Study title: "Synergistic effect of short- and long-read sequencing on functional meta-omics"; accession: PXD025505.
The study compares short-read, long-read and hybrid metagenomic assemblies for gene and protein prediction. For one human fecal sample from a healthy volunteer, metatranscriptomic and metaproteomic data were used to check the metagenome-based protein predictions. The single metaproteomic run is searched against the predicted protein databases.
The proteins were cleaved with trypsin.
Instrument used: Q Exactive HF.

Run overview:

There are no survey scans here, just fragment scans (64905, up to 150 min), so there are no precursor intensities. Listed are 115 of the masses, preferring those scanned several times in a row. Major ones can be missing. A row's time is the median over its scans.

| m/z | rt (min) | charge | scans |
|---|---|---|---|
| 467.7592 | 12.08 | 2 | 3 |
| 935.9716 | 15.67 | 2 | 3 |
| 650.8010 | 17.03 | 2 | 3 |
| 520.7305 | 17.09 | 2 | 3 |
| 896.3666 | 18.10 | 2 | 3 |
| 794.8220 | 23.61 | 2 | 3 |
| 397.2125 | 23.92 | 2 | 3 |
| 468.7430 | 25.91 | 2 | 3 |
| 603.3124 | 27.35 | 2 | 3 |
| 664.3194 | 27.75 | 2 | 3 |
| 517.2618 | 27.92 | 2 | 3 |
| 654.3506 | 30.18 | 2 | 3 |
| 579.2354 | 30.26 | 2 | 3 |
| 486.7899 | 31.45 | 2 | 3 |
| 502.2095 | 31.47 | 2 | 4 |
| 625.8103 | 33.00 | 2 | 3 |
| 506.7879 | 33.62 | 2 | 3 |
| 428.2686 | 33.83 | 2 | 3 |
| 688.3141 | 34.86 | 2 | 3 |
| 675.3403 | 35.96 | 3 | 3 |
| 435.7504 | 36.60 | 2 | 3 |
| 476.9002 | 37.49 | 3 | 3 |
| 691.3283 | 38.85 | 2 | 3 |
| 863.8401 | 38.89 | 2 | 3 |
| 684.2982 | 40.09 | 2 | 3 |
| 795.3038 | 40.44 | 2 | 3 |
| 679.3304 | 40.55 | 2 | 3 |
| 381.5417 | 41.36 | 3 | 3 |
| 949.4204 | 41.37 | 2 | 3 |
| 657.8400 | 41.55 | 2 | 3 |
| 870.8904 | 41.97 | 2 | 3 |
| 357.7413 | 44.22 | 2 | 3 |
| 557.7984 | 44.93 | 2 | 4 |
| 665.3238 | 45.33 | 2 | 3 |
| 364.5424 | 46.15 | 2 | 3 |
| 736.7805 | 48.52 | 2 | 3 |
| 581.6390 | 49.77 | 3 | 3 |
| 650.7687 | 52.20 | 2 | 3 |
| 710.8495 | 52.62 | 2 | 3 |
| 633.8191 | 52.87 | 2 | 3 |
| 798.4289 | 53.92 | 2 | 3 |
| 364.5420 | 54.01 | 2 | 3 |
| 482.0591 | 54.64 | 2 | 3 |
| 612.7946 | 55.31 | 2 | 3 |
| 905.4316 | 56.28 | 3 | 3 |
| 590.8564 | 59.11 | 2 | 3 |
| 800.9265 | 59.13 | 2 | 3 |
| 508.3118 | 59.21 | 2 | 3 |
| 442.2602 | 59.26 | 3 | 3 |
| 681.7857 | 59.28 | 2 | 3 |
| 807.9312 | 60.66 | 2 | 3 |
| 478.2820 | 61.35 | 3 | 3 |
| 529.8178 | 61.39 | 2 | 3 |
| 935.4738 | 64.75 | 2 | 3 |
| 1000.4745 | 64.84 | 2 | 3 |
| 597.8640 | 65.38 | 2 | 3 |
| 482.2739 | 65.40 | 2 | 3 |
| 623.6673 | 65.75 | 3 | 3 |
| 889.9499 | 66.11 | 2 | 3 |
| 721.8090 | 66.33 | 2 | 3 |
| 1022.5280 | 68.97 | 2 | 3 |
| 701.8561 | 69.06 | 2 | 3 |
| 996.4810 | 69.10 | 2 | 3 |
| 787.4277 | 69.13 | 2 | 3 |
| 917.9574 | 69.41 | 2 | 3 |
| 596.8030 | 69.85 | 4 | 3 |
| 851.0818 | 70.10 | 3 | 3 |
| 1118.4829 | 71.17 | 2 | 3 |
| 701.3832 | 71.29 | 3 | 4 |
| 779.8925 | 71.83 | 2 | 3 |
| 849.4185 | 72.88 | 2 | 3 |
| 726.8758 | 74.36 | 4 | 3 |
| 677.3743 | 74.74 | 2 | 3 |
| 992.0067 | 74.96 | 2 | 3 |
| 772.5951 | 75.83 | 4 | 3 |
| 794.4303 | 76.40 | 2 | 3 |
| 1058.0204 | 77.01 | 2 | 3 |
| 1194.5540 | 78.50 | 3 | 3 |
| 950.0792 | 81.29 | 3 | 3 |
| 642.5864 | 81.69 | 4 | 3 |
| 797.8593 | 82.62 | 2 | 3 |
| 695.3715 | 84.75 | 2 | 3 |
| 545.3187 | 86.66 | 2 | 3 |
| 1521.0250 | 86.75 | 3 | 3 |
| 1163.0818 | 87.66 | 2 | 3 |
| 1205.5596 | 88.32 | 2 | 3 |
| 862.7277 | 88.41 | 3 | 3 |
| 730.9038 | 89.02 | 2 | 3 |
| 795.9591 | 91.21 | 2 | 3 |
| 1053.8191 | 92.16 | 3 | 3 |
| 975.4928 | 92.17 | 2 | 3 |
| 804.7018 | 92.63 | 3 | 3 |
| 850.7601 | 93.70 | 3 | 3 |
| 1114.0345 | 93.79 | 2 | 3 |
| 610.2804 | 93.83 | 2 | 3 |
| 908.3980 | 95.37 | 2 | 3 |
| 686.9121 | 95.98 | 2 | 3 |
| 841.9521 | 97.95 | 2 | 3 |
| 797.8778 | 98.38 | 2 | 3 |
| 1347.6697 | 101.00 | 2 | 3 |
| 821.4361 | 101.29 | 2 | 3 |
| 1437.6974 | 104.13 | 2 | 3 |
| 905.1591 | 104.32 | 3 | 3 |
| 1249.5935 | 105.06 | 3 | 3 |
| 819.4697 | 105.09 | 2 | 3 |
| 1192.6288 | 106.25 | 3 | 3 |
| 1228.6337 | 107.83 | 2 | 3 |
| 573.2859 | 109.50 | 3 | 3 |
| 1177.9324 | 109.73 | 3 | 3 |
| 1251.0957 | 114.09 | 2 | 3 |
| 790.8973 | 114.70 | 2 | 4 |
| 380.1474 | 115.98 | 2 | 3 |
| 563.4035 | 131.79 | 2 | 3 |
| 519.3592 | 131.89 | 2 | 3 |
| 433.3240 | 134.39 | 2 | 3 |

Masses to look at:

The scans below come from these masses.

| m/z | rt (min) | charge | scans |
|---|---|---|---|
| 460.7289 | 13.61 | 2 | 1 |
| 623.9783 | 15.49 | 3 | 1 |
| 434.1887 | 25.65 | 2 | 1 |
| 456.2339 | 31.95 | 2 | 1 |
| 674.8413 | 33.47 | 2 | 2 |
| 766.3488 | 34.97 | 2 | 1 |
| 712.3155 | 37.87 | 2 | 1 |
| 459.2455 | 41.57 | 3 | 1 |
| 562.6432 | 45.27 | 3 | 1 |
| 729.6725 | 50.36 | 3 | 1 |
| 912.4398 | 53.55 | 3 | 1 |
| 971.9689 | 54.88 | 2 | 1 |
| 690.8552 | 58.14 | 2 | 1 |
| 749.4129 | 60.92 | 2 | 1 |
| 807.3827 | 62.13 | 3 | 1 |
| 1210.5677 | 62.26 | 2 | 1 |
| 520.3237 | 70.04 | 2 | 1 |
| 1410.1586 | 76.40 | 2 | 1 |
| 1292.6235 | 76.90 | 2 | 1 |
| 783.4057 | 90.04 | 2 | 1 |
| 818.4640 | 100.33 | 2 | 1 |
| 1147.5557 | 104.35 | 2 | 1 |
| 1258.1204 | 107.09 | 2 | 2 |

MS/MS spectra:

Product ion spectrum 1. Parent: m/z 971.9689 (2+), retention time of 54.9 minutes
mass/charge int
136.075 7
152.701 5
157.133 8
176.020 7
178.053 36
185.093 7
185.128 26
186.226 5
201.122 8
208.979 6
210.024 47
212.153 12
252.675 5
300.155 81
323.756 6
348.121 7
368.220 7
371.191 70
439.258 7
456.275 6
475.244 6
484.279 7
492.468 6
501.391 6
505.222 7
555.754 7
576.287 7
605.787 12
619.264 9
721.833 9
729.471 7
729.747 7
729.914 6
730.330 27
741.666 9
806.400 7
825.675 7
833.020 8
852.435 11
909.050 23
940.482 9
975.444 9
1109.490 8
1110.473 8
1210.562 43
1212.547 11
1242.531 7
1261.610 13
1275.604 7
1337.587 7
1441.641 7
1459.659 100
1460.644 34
Assignment: ADIALPSATQNEINGDDAK
ID confidence: 0.90
Marked peaks:
- internal IA-CO, 157.13
- internal PS, 185.09
- internal IA, 185.13
- y2-NH3, 201.12
- b3, 300.16
- b4, 371.19
- b5, 484.28
- y5, 505.22
- y6, 619.26
- y14-NH3^2, 721.83
- y14^2, 730.33
- y9, 975.44
- y12, 1275.60
- y14-H2O, 1441.64
- y14, 1459.66

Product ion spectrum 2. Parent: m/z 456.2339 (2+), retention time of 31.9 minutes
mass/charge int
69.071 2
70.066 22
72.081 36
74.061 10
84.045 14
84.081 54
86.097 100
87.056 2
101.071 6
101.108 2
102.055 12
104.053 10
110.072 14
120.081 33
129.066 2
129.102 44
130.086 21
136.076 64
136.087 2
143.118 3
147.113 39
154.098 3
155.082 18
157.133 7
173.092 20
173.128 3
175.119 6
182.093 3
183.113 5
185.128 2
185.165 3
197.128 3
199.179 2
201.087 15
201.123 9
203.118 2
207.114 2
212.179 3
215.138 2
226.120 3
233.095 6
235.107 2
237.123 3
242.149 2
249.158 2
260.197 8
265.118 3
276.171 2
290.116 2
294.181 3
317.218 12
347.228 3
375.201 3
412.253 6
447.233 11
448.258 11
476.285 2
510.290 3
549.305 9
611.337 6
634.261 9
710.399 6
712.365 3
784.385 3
Assignment: QAYTMGIK
ID confidence: 0.90
Marked peaks:
- imm(T), 74.06
- imm(Q-NH3), 84.05
- imm(K-NH3), 84.08
- imm(L/I), 86.10
- a1, 101.07
- imm(K), 101.11
- imm(M), 104.05
- y1-H2O, 129.10
- y1-NH3, 130.09
- imm(Y), 136.08
- y1, 147.11
- b2-H2O, 182.09
- internal AY-CO, 207.11
- internal TM, 233.10
- internal AY, 235.11
- internal YT-CO, 237.12
- y2, 260.20
- internal YT, 265.12
- internal TMG, 290.12
- y3, 317.22
- precursor-H2O^2, 447.23
- y4, 448.26
- y5, 549.31
- b6-H2O, 634.26
- y6, 712.37

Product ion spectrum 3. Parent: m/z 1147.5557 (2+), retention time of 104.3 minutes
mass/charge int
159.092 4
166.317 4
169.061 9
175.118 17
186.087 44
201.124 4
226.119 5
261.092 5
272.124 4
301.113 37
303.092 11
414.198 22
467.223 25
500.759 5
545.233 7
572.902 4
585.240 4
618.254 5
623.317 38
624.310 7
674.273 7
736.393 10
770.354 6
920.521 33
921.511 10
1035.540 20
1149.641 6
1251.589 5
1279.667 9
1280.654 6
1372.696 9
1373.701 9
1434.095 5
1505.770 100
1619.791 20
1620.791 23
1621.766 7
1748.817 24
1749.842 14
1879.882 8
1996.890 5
Assignment: NADIMENPEMLDALIGVYER via the M+1 peak
ID confidence: 0.80
Other contenders: NADIMEN(deam)PEMLDALIGVYER - 0.20
Deamidation and a 13C precursor both add about 1 Da.
Marked peaks (best match):
- b2-NH3, 169.06
- y1, 175.12
- b2, 186.09
- internal ME, 261.09
- b3, 301.11
- b4, 414.20
- y3, 467.22
- b5, 545.23
- y5, 623.32
- b6, 674.27
- y6, 736.39
- y8, 920.52
- y9, 1035.54
- y11, 1279.67
- y13, 1505.77
- y14, 1619.79
- y14 isotope, 1620.79
- y16, 1879.88

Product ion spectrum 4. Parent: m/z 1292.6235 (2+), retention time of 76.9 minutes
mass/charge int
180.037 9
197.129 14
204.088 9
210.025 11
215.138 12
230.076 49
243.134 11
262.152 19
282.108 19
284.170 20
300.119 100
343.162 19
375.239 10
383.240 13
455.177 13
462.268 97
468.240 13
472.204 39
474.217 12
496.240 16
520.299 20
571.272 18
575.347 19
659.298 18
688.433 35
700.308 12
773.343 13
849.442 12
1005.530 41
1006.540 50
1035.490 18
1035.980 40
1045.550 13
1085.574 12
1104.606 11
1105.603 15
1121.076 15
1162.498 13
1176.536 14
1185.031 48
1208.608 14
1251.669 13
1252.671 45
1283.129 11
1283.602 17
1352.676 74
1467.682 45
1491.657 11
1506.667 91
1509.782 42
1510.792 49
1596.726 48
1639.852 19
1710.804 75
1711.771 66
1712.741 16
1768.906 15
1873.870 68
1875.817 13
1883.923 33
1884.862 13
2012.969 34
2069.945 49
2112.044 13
Assignment: no confident match

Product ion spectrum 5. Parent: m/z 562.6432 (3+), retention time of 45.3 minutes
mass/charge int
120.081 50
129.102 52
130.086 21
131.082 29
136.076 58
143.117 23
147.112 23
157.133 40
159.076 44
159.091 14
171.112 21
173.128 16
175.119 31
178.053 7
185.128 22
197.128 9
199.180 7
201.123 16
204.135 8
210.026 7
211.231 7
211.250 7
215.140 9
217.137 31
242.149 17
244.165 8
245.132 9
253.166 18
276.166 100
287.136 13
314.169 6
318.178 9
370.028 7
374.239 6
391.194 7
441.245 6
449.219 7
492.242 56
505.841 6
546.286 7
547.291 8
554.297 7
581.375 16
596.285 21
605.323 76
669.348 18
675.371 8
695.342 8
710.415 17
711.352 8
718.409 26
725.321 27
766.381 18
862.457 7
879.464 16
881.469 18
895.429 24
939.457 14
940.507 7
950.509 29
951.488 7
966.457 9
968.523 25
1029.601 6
Assignment: IRPTLENGSIITDTR
ID confidence: 0.99
Marked peaks:
- y1, 175.12
- b2-NH3, 253.17
- y2, 276.17
- y3, 391.19
- b8^2, 441.25
- y4, 492.24
- b5, 581.38
- y5, 605.32
- b6, 710.42
- y6, 718.41
- y8, 862.46
- b9-H2O, 950.51
- b9-NH3, 951.49
- b9, 968.52

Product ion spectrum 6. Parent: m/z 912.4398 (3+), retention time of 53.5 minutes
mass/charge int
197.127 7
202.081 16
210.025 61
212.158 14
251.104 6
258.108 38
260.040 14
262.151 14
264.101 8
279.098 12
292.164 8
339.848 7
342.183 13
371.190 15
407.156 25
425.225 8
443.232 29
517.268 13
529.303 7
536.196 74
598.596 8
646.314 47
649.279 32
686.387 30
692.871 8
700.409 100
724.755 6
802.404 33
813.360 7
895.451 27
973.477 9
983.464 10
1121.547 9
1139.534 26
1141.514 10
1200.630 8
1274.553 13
Assignment: SNYKFETLQLHVGQEQADPATDSR via the M+1 peak
ID confidence: 0.45
Other contenders: SDYKFETLQLHVGQEQADPATDSR - 0.40
More than one peptide fits the precursor and some of the fragments.
Marked peaks (best match):
- b2, 202.08
- y2, 262.15
- y6, 646.31
- b8, 983.46
- y20^2, 1121.55
- y12, 1274.55

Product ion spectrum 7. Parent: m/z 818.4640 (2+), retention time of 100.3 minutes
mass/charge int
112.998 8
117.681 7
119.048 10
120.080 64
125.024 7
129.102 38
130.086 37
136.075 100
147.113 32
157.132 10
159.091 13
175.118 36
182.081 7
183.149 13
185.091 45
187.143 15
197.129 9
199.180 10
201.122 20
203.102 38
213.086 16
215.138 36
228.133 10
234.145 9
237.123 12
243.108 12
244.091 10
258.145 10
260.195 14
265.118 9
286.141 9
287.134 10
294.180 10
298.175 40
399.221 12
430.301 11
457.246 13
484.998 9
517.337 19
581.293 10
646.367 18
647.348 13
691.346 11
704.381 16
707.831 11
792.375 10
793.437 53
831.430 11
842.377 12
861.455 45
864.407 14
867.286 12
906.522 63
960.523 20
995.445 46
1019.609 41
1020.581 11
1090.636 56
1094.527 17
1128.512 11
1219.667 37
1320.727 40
Assignment: TTLTEALLFESGIIK
ID confidence: 0.99
Marked peaks:
- imm(F), 120.08
- y1-H2O, 129.10
- y1-NH3, 130.09
- y1, 147.11
- b2-H2O, 185.09
- internal TL-CO, 187.14
- internal TL-H2O, 197.13
- b2, 203.10
- internal TL, 215.14
- internal SGI, 258.15
- y2, 260.20
- b3-H2O, 298.18
- b4-H2O, 399.22
- y4, 430.30
- y5, 517.34
- y6, 646.37
- y7, 793.44
- y8, 906.52
- y9, 1019.61
- y10, 1090.64
- y11, 1219.67
- y12, 1320.73

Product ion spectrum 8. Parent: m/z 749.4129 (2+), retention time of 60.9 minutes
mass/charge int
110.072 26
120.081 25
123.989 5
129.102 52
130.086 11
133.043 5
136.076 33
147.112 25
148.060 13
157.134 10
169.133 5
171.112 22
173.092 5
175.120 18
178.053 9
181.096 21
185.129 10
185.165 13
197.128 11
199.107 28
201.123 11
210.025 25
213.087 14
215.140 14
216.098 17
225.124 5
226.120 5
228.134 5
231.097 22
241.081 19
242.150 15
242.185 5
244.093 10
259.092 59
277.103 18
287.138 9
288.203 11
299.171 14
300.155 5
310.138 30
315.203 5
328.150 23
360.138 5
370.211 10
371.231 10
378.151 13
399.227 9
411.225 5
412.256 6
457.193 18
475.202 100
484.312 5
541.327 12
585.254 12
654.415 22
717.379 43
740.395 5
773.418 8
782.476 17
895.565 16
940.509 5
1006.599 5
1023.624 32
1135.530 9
Assignment: LKELGLQLQPTEE
ID confidence: 0.99
Marked peaks:
- y1, 148.06
- b2, 242.19
- y2-H2O, 259.09
- y2, 277.10
- internal GLQ, 299.17
- internal ELG, 300.16
- internal PTE-H2O, 310.14
- internal PTE, 328.15
- y3-H2O, 360.14
- internal QLQ, 370.21
- b3, 371.23
- y3, 378.15
- internal LGLQ, 412.26
- y4-H2O, 457.19
- y4, 475.20
- b4, 484.31
- b5, 541.33
- y5-H2O, 585.25
- b6, 654.42
- precursor-H2O^2, 740.40
- b7, 782.48
- b8, 895.57
- b9-NH3, 1006.60
- b9, 1023.62

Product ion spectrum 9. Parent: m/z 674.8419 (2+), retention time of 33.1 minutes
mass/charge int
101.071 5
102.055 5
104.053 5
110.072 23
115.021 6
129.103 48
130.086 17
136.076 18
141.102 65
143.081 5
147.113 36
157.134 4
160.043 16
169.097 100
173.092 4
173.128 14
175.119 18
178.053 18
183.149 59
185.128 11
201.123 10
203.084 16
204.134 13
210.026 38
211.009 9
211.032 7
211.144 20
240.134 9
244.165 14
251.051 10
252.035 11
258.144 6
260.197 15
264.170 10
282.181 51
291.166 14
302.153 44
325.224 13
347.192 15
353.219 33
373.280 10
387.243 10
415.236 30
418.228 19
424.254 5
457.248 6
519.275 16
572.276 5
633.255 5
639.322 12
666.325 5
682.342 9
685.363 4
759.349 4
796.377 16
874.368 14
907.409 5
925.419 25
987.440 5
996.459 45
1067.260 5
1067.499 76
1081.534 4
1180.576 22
Assignment: APIAAENYTAAEK
ID confidence: 0.99
Marked peaks:
- imm(E), 102.06
- y1-H2O, 129.10
- y1-NH3, 130.09
- imm(Y), 136.08
- a2, 141.10
- internal AA, 143.08
- y1, 147.11
- internal IA-CO, 157.13
- b2, 169.10
- internal TA, 173.09
- internal PI-CO, 183.15
- internal IA, 185.13
- internal PI, 211.14
- y2-H2O, 258.14
- b3-H2O, 264.17
- b3, 282.18
- a4, 325.22
- y3, 347.19
- b4, 353.22
- y4, 418.23
- b5, 424.25
- y5, 519.28
- y12^2, 639.32
- precursor-NH3^2, 666.33
- y6, 682.34
- y7, 796.38
- y8-H2O, 907.41
- y8, 925.42
- y9, 996.46
- y10, 1067.50
- y11, 1180.58

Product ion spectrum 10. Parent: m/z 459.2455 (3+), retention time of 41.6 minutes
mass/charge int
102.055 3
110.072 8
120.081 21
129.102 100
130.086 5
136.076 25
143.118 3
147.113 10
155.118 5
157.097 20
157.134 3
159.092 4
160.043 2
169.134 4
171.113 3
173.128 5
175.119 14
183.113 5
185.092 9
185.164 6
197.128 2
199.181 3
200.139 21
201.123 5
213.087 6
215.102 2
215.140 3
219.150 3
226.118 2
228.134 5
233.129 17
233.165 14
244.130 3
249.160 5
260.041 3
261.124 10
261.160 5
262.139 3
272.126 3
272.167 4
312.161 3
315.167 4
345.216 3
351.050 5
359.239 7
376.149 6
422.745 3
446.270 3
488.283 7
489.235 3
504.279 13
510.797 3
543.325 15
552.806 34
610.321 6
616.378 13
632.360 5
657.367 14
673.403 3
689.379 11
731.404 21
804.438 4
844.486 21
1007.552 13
Assignment: GVDPYLDKEALR
ID confidence: 0.50
Other contenders: GVDPYLDKEAIR - 0.50
The sequence fits with Ile and with Leu.
Marked peaks (best match):
- imm(E), 102.06
- a2, 129.10
- imm(Y), 136.08
- b2, 157.10
- y1, 175.12
- internal DP-CO, 185.09
- internal DP, 213.09
- internal VD, 215.10
- internal PY-CO, 233.13
- a3, 244.13
- internal PY, 261.12
- b3, 272.13
- y3, 359.24
- internal DPY, 376.15
- y7^2, 422.75
- y4, 488.28
- internal DPYL, 489.24
- y8^2, 504.28
- y9^2, 552.81
- y10^2, 610.32
- y5, 616.38
- y6, 731.40
- y7, 844.49
- y8, 1007.55

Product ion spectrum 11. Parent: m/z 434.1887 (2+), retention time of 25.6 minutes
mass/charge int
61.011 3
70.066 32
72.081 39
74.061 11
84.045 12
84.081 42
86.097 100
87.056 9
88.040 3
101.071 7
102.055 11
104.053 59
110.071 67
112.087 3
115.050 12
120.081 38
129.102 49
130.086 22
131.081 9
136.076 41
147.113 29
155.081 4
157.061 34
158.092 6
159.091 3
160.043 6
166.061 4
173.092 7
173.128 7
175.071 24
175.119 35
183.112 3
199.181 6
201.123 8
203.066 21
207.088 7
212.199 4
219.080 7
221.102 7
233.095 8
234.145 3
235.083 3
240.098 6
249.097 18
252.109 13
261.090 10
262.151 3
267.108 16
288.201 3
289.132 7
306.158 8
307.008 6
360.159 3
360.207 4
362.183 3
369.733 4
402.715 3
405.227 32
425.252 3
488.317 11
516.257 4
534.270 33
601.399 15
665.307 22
Assignment: SDMEVMR
ID confidence: 0.98
Marked peaks:
- imm(V), 72.08
- imm(E-H2O), 84.05
- imm(D), 88.04
- imm(E), 102.06
- imm(M), 104.05
- imm(R-NH3), 112.09
- y1-NH3, 158.09
- a2, 175.07
- y1, 175.12
- b2, 203.07
- y2-NH3, 289.13
- y2, 306.16
- internal MEV, 360.16
- y3, 405.23
- y4-H2O, 516.26
- y4, 534.27
- y5, 665.31

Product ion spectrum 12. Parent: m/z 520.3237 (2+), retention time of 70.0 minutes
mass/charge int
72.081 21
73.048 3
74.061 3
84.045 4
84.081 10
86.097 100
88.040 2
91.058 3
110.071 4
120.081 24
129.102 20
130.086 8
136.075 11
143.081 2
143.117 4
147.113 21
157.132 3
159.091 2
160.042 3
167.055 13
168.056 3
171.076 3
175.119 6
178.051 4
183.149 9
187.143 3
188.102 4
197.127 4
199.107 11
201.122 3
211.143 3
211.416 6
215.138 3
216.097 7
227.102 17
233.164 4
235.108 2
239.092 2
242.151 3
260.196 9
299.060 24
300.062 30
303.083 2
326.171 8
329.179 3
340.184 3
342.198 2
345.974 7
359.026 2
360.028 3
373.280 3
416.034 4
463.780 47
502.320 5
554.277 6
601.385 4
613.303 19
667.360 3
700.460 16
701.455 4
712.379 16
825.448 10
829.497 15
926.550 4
Assignment: LPEVVEILK
ID confidence: 0.99
Marked peaks:
- imm(V), 72.08
- imm(E-H2O), 84.05
- imm(K-NH3), 84.08
- imm(L/I), 86.10
- y1-H2O, 129.10
- y1-NH3, 130.09
- y1, 147.11
- a2, 183.15
- internal PE-CO, 199.11
- b2, 211.14
- internal PE, 227.10
- y2, 260.20
- internal PEV, 326.17
- b3, 340.18
- internal VEI, 342.20
- y3, 373.28
- y8^2, 463.78
- y4, 502.32
- internal PEVVE, 554.28
- y5, 601.39
- b6, 667.36
- y6, 700.46
- y7, 829.50
- y8, 926.55

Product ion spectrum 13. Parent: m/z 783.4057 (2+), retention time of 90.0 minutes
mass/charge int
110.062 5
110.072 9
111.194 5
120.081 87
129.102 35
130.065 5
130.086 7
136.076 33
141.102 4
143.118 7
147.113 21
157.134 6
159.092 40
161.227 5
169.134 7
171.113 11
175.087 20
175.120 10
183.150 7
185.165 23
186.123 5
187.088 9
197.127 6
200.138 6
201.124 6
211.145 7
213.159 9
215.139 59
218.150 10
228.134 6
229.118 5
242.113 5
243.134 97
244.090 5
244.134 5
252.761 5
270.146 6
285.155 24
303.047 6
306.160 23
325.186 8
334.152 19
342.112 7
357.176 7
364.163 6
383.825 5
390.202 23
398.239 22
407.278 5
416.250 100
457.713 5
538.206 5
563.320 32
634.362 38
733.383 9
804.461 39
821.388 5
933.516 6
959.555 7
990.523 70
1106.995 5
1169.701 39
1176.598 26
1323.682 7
Assignment: IEFWGEGIAFPTAK
ID confidence: 0.99
Marked peaks:
- imm(F), 120.08
- y1-H2O, 129.10
- y1-NH3, 130.09
- internal GI-CO, 143.12
- y1, 147.11
- imm(W), 159.09
- internal GI, 171.11
- y2-H2O, 200.14
- y2-NH3, 201.12
- a2, 215.14
- y2, 218.15
- b2, 243.13
- internal GEG, 244.09
- internal PTA, 270.15
- internal GEGI, 357.18
- b3, 390.20
- y4-H2O, 398.24
- y4, 416.25
- y5, 563.32
- y6, 634.36
- y8, 804.46
- y10, 990.52
- y11, 1176.60
- y12, 1323.68

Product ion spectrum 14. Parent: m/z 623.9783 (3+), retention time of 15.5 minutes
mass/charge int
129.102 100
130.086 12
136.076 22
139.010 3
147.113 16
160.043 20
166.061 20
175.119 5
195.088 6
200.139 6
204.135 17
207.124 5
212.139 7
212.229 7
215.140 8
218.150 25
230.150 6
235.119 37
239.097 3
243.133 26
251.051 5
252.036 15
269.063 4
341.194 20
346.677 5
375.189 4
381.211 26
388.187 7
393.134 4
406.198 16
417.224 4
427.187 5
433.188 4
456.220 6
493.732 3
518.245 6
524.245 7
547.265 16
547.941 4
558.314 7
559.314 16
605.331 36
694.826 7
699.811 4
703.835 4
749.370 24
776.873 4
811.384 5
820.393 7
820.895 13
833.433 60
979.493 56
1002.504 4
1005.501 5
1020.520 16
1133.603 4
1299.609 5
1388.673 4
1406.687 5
Assignment: unknown

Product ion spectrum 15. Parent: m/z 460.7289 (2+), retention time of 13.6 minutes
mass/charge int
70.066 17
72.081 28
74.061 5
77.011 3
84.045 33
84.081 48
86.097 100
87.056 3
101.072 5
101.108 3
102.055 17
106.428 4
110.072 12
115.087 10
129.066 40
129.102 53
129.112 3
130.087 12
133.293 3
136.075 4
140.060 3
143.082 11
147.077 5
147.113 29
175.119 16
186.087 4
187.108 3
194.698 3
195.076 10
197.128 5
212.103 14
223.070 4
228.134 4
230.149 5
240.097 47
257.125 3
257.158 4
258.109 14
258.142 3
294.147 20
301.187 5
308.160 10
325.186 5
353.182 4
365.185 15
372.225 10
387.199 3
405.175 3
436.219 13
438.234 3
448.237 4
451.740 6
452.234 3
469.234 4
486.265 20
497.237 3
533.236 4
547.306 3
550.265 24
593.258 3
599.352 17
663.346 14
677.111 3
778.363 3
Assignment: EQINAAM(ox)K
ID confidence: 0.99
Marked peaks:
- imm(E-H2O), 84.05
- imm(K-NH3), 84.08
- imm(L/I), 86.10
- imm(N), 87.06
- imm(Q), 101.07
- imm(K), 101.11
- a1, 102.06
- y1-H2O, 129.10
- y1-NH3, 130.09
- y1, 147.11
- y2-CH4SO, 230.15
- b2-H2O, 240.10
- internal NAA, 257.13
- b2, 258.11
- y2, 294.15
- y3-CH4SO, 301.19
- b3-H2O, 353.18
- y3, 365.19
- y4-CH4SO, 372.23
- y4, 436.22
- y5-CH4SO, 486.27
- y5-NH3, 533.24
- y5, 550.27
- y6-CH4SO, 599.35
- y6, 663.35

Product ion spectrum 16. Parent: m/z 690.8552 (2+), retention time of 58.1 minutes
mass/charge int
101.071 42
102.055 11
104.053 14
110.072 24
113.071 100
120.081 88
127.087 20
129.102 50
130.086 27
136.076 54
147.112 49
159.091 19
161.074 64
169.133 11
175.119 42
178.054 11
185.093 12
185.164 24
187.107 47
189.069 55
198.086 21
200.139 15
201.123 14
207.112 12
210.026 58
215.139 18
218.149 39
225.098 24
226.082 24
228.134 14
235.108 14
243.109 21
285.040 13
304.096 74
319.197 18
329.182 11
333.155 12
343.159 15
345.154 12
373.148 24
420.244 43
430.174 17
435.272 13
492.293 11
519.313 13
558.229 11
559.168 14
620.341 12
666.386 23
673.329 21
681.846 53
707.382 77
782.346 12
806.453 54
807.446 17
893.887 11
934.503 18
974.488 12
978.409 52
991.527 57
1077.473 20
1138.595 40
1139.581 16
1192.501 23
Assignment: not identified

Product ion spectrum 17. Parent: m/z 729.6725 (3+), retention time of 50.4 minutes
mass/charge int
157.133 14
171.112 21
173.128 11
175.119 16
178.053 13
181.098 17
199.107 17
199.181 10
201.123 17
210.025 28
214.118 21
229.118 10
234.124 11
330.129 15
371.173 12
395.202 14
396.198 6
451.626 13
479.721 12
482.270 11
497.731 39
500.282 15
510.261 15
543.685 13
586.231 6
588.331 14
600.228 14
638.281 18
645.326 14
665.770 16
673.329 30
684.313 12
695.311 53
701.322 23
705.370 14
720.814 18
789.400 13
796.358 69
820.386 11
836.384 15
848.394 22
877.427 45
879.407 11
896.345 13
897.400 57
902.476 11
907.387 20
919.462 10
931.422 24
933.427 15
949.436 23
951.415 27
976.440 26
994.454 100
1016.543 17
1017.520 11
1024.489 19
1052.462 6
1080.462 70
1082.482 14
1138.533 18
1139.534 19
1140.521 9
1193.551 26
Assignment: LASTHYYDELPTTGNEYGR
ID confidence: 0.98
Marked peaks:
- a2, 157.13
- internal PT-CO, 171.11
- y1, 175.12
- internal PT-H2O, 181.10
- internal PT, 199.11
- y3, 395.20
- a5, 482.27
- y9^2, 497.73
- b5, 510.26
- y5, 638.28
- b6, 673.33
- y6, 695.31
- y7, 796.36
- b7, 836.38
- y8-H2O, 879.41
- y8, 897.40
- y16-H2O^2, 949.44
- b8, 951.42
- y9-H2O, 976.44
- y9, 994.45
- a9, 1052.46
- b9, 1080.46
- b10, 1193.55
Likely co-fragmented peptide: LYHSEAFTVNFGDTEEAKK/3 at m/z 729.35, with b6 701.32, y6 705.37, b7 848.39, y8 877.43, y9 1024.49, y10 1138.53

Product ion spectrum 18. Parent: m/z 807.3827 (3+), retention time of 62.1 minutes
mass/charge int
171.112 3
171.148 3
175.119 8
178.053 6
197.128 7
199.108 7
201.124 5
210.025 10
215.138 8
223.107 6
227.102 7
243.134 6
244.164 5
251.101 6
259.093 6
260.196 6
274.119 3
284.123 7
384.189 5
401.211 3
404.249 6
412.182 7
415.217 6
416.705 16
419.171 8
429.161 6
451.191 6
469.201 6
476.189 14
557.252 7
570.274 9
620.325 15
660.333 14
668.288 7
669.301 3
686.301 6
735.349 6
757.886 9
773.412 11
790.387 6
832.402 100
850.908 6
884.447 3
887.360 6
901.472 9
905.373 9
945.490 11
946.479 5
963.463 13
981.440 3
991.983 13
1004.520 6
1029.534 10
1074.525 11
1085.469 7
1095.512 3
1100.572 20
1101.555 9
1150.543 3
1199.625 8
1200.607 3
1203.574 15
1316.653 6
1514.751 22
Assignment: YSWGPEGGAPTIEEIPDSEKEK via the M+1 peak
ID confidence: 0.99
Marked peaks:
- internal PT-CO, 171.11
- internal TI-H2O, 197.13
- internal PT, 199.11
- internal TI, 215.14
- a2, 223.11
- internal PE, 227.10
- internal IE, 243.13
- b2, 251.10
- internal EE, 259.09
- internal SW, 274.12
- internal GPE, 284.12
- y3, 404.25
- internal PEGGA, 412.18
- y7^2, 416.71
- b3-H2O, 419.17
- internal PDSE, 429.16
- b4-H2O, 476.19
- internal PDSEK, 557.25
- internal PTIEE, 570.27
- y5, 620.33
- internal PDSEKE, 686.30
- y6, 735.35
- y13^2, 757.89
- y7, 832.40
- b9-H2O, 887.36
- b9, 905.37
- y8, 945.49
- y18^2, 963.46
- y19^2, 991.98
- y9, 1074.53
- b11-H2O, 1085.47
- y10, 1203.57
- y11, 1316.65
- y13, 1514.75

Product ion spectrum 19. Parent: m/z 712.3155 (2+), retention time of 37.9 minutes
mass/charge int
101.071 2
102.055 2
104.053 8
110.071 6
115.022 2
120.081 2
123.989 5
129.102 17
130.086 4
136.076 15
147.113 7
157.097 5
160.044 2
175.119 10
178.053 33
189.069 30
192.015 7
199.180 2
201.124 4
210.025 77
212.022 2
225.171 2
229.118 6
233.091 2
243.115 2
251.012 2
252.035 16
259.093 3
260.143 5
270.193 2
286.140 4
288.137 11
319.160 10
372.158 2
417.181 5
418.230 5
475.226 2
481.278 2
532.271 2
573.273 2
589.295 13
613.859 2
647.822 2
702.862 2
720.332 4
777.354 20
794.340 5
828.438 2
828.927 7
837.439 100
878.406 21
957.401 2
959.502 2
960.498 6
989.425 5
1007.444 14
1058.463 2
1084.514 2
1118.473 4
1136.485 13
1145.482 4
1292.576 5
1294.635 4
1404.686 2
Assignment: MGVEETGMGNVGDK
ID confidence: 0.99
Marked peaks:
- imm(E), 102.06
- imm(M), 104.05
- y1-H2O, 129.10
- y1-NH3, 130.09
- y1, 147.11
- b2, 189.07
- a3, 260.14
- internal GVE, 286.14
- b3, 288.14
- y3, 319.16
- b4, 417.18
- y4, 418.23
- y5, 532.27
- y6, 589.30
- y7, 720.33
- y8, 777.35
- y9, 878.41
- y10-H2O, 989.43
- y10, 1007.44
- y11-H2O, 1118.47
- y11, 1136.49
- y13, 1292.58

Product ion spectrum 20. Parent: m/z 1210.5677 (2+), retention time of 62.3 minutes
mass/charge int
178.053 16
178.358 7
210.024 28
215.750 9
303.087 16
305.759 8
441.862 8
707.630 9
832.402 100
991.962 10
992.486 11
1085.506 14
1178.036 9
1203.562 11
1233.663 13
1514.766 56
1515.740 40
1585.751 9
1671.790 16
Assignment: YSWGPEGGAPTIEEIPDSEKEK via the M+1 peak
ID confidence: 0.60
Other contenders: another sequence or form - 0.40
Marked peaks:
- y7, 832.40
- y19^2, 991.96
- y10, 1203.56
- y13, 1514.77

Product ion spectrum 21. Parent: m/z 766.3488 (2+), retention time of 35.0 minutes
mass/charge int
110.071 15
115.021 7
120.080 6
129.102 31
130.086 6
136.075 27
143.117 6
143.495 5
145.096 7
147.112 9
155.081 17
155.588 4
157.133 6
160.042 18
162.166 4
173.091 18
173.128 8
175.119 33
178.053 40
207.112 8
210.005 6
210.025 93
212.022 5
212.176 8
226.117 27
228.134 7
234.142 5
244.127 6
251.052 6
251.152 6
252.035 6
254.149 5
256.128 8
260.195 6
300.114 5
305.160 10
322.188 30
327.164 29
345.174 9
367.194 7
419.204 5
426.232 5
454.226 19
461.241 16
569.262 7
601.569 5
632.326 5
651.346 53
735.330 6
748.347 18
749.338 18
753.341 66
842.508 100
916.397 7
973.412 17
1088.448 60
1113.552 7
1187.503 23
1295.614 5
Assignment: ATATVDGYPSDYGSK
ID confidence: 0.99
Marked peaks:
- y1-H2O, 129.10
- y1-NH3, 130.09
- imm(Y), 136.08
- a2, 145.10
- y1, 147.11
- b2-H2O, 155.08
- b2, 173.09
- b3-H2O, 226.12
- y2, 234.14
- b3, 244.13
- internal PSD, 300.11
- b4-H2O, 327.16
- b4, 345.17
- b5-H2O, 426.23
- y4, 454.23
- y5, 569.26
- y7-H2O, 735.33
- y7, 753.34
- y8, 916.40
- y9, 973.41
- y10, 1088.45
- y11, 1187.50

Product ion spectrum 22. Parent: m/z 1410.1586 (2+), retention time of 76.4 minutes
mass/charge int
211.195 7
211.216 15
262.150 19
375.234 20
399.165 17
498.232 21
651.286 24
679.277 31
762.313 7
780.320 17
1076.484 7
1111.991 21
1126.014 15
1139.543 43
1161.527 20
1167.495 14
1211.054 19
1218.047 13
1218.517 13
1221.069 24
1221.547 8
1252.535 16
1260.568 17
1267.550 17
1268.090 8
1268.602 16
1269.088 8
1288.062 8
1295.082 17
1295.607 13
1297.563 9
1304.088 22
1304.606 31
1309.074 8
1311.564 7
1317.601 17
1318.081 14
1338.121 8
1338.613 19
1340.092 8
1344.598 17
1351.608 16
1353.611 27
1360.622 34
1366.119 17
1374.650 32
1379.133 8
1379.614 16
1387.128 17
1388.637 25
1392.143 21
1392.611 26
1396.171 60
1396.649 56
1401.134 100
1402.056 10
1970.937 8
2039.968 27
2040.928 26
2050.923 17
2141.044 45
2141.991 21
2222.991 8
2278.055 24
Assignment: none found

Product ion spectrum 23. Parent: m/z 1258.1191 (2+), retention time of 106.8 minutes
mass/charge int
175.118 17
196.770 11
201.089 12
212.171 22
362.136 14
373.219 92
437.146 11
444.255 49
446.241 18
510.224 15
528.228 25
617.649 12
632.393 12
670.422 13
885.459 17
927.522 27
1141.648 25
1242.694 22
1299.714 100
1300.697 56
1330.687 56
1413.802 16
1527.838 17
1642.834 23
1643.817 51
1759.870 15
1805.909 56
Assignment: unknown

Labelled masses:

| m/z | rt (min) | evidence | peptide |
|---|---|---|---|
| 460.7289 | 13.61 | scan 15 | EQINAAM(ox)K |
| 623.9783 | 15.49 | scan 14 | unknown |
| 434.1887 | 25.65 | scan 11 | SDMEVMR |
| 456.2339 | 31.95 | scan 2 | QAYTMGIK |
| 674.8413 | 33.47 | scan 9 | APIAAENYTAAEK |
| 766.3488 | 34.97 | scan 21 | ATATVDGYPSDYGSK |
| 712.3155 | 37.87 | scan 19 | MGVEETGMGNVGDK |
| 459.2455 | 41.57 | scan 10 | GVDPYLDKEALR (I or L uncertain) |
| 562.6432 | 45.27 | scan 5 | IRPTLENGSIITDTR |
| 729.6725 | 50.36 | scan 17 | LASTHYYDELPTTGNEYGR |
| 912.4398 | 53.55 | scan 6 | SNYKFETLQLHVGQEQADPATDSR via the M+1 peak (only a guess) |
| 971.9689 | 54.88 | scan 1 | ADIALPSATQNEINGDDAK |
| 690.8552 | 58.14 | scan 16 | unknown |
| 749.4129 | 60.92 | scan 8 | LKELGLQLQPTEE |
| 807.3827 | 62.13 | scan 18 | YSWGPEGGAPTIEEIPDSEKEK via the M+1 peak |
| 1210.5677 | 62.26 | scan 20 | YSWGPEGGAPTIEEIPDSEKEK via the M+1 peak (uncertain) |
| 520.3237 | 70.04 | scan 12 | LPEVVEILK |
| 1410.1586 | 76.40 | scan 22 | unknown |
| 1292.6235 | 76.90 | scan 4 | unknown |
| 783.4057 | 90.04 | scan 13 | IEFWGEGIAFPTAK |
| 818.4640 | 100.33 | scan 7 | TTLTEALLFESGIIK |
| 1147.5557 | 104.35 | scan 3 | NADIMENPEMLDALIGVYER via the M+1 peak (uncertain) |
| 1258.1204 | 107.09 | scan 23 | unknown |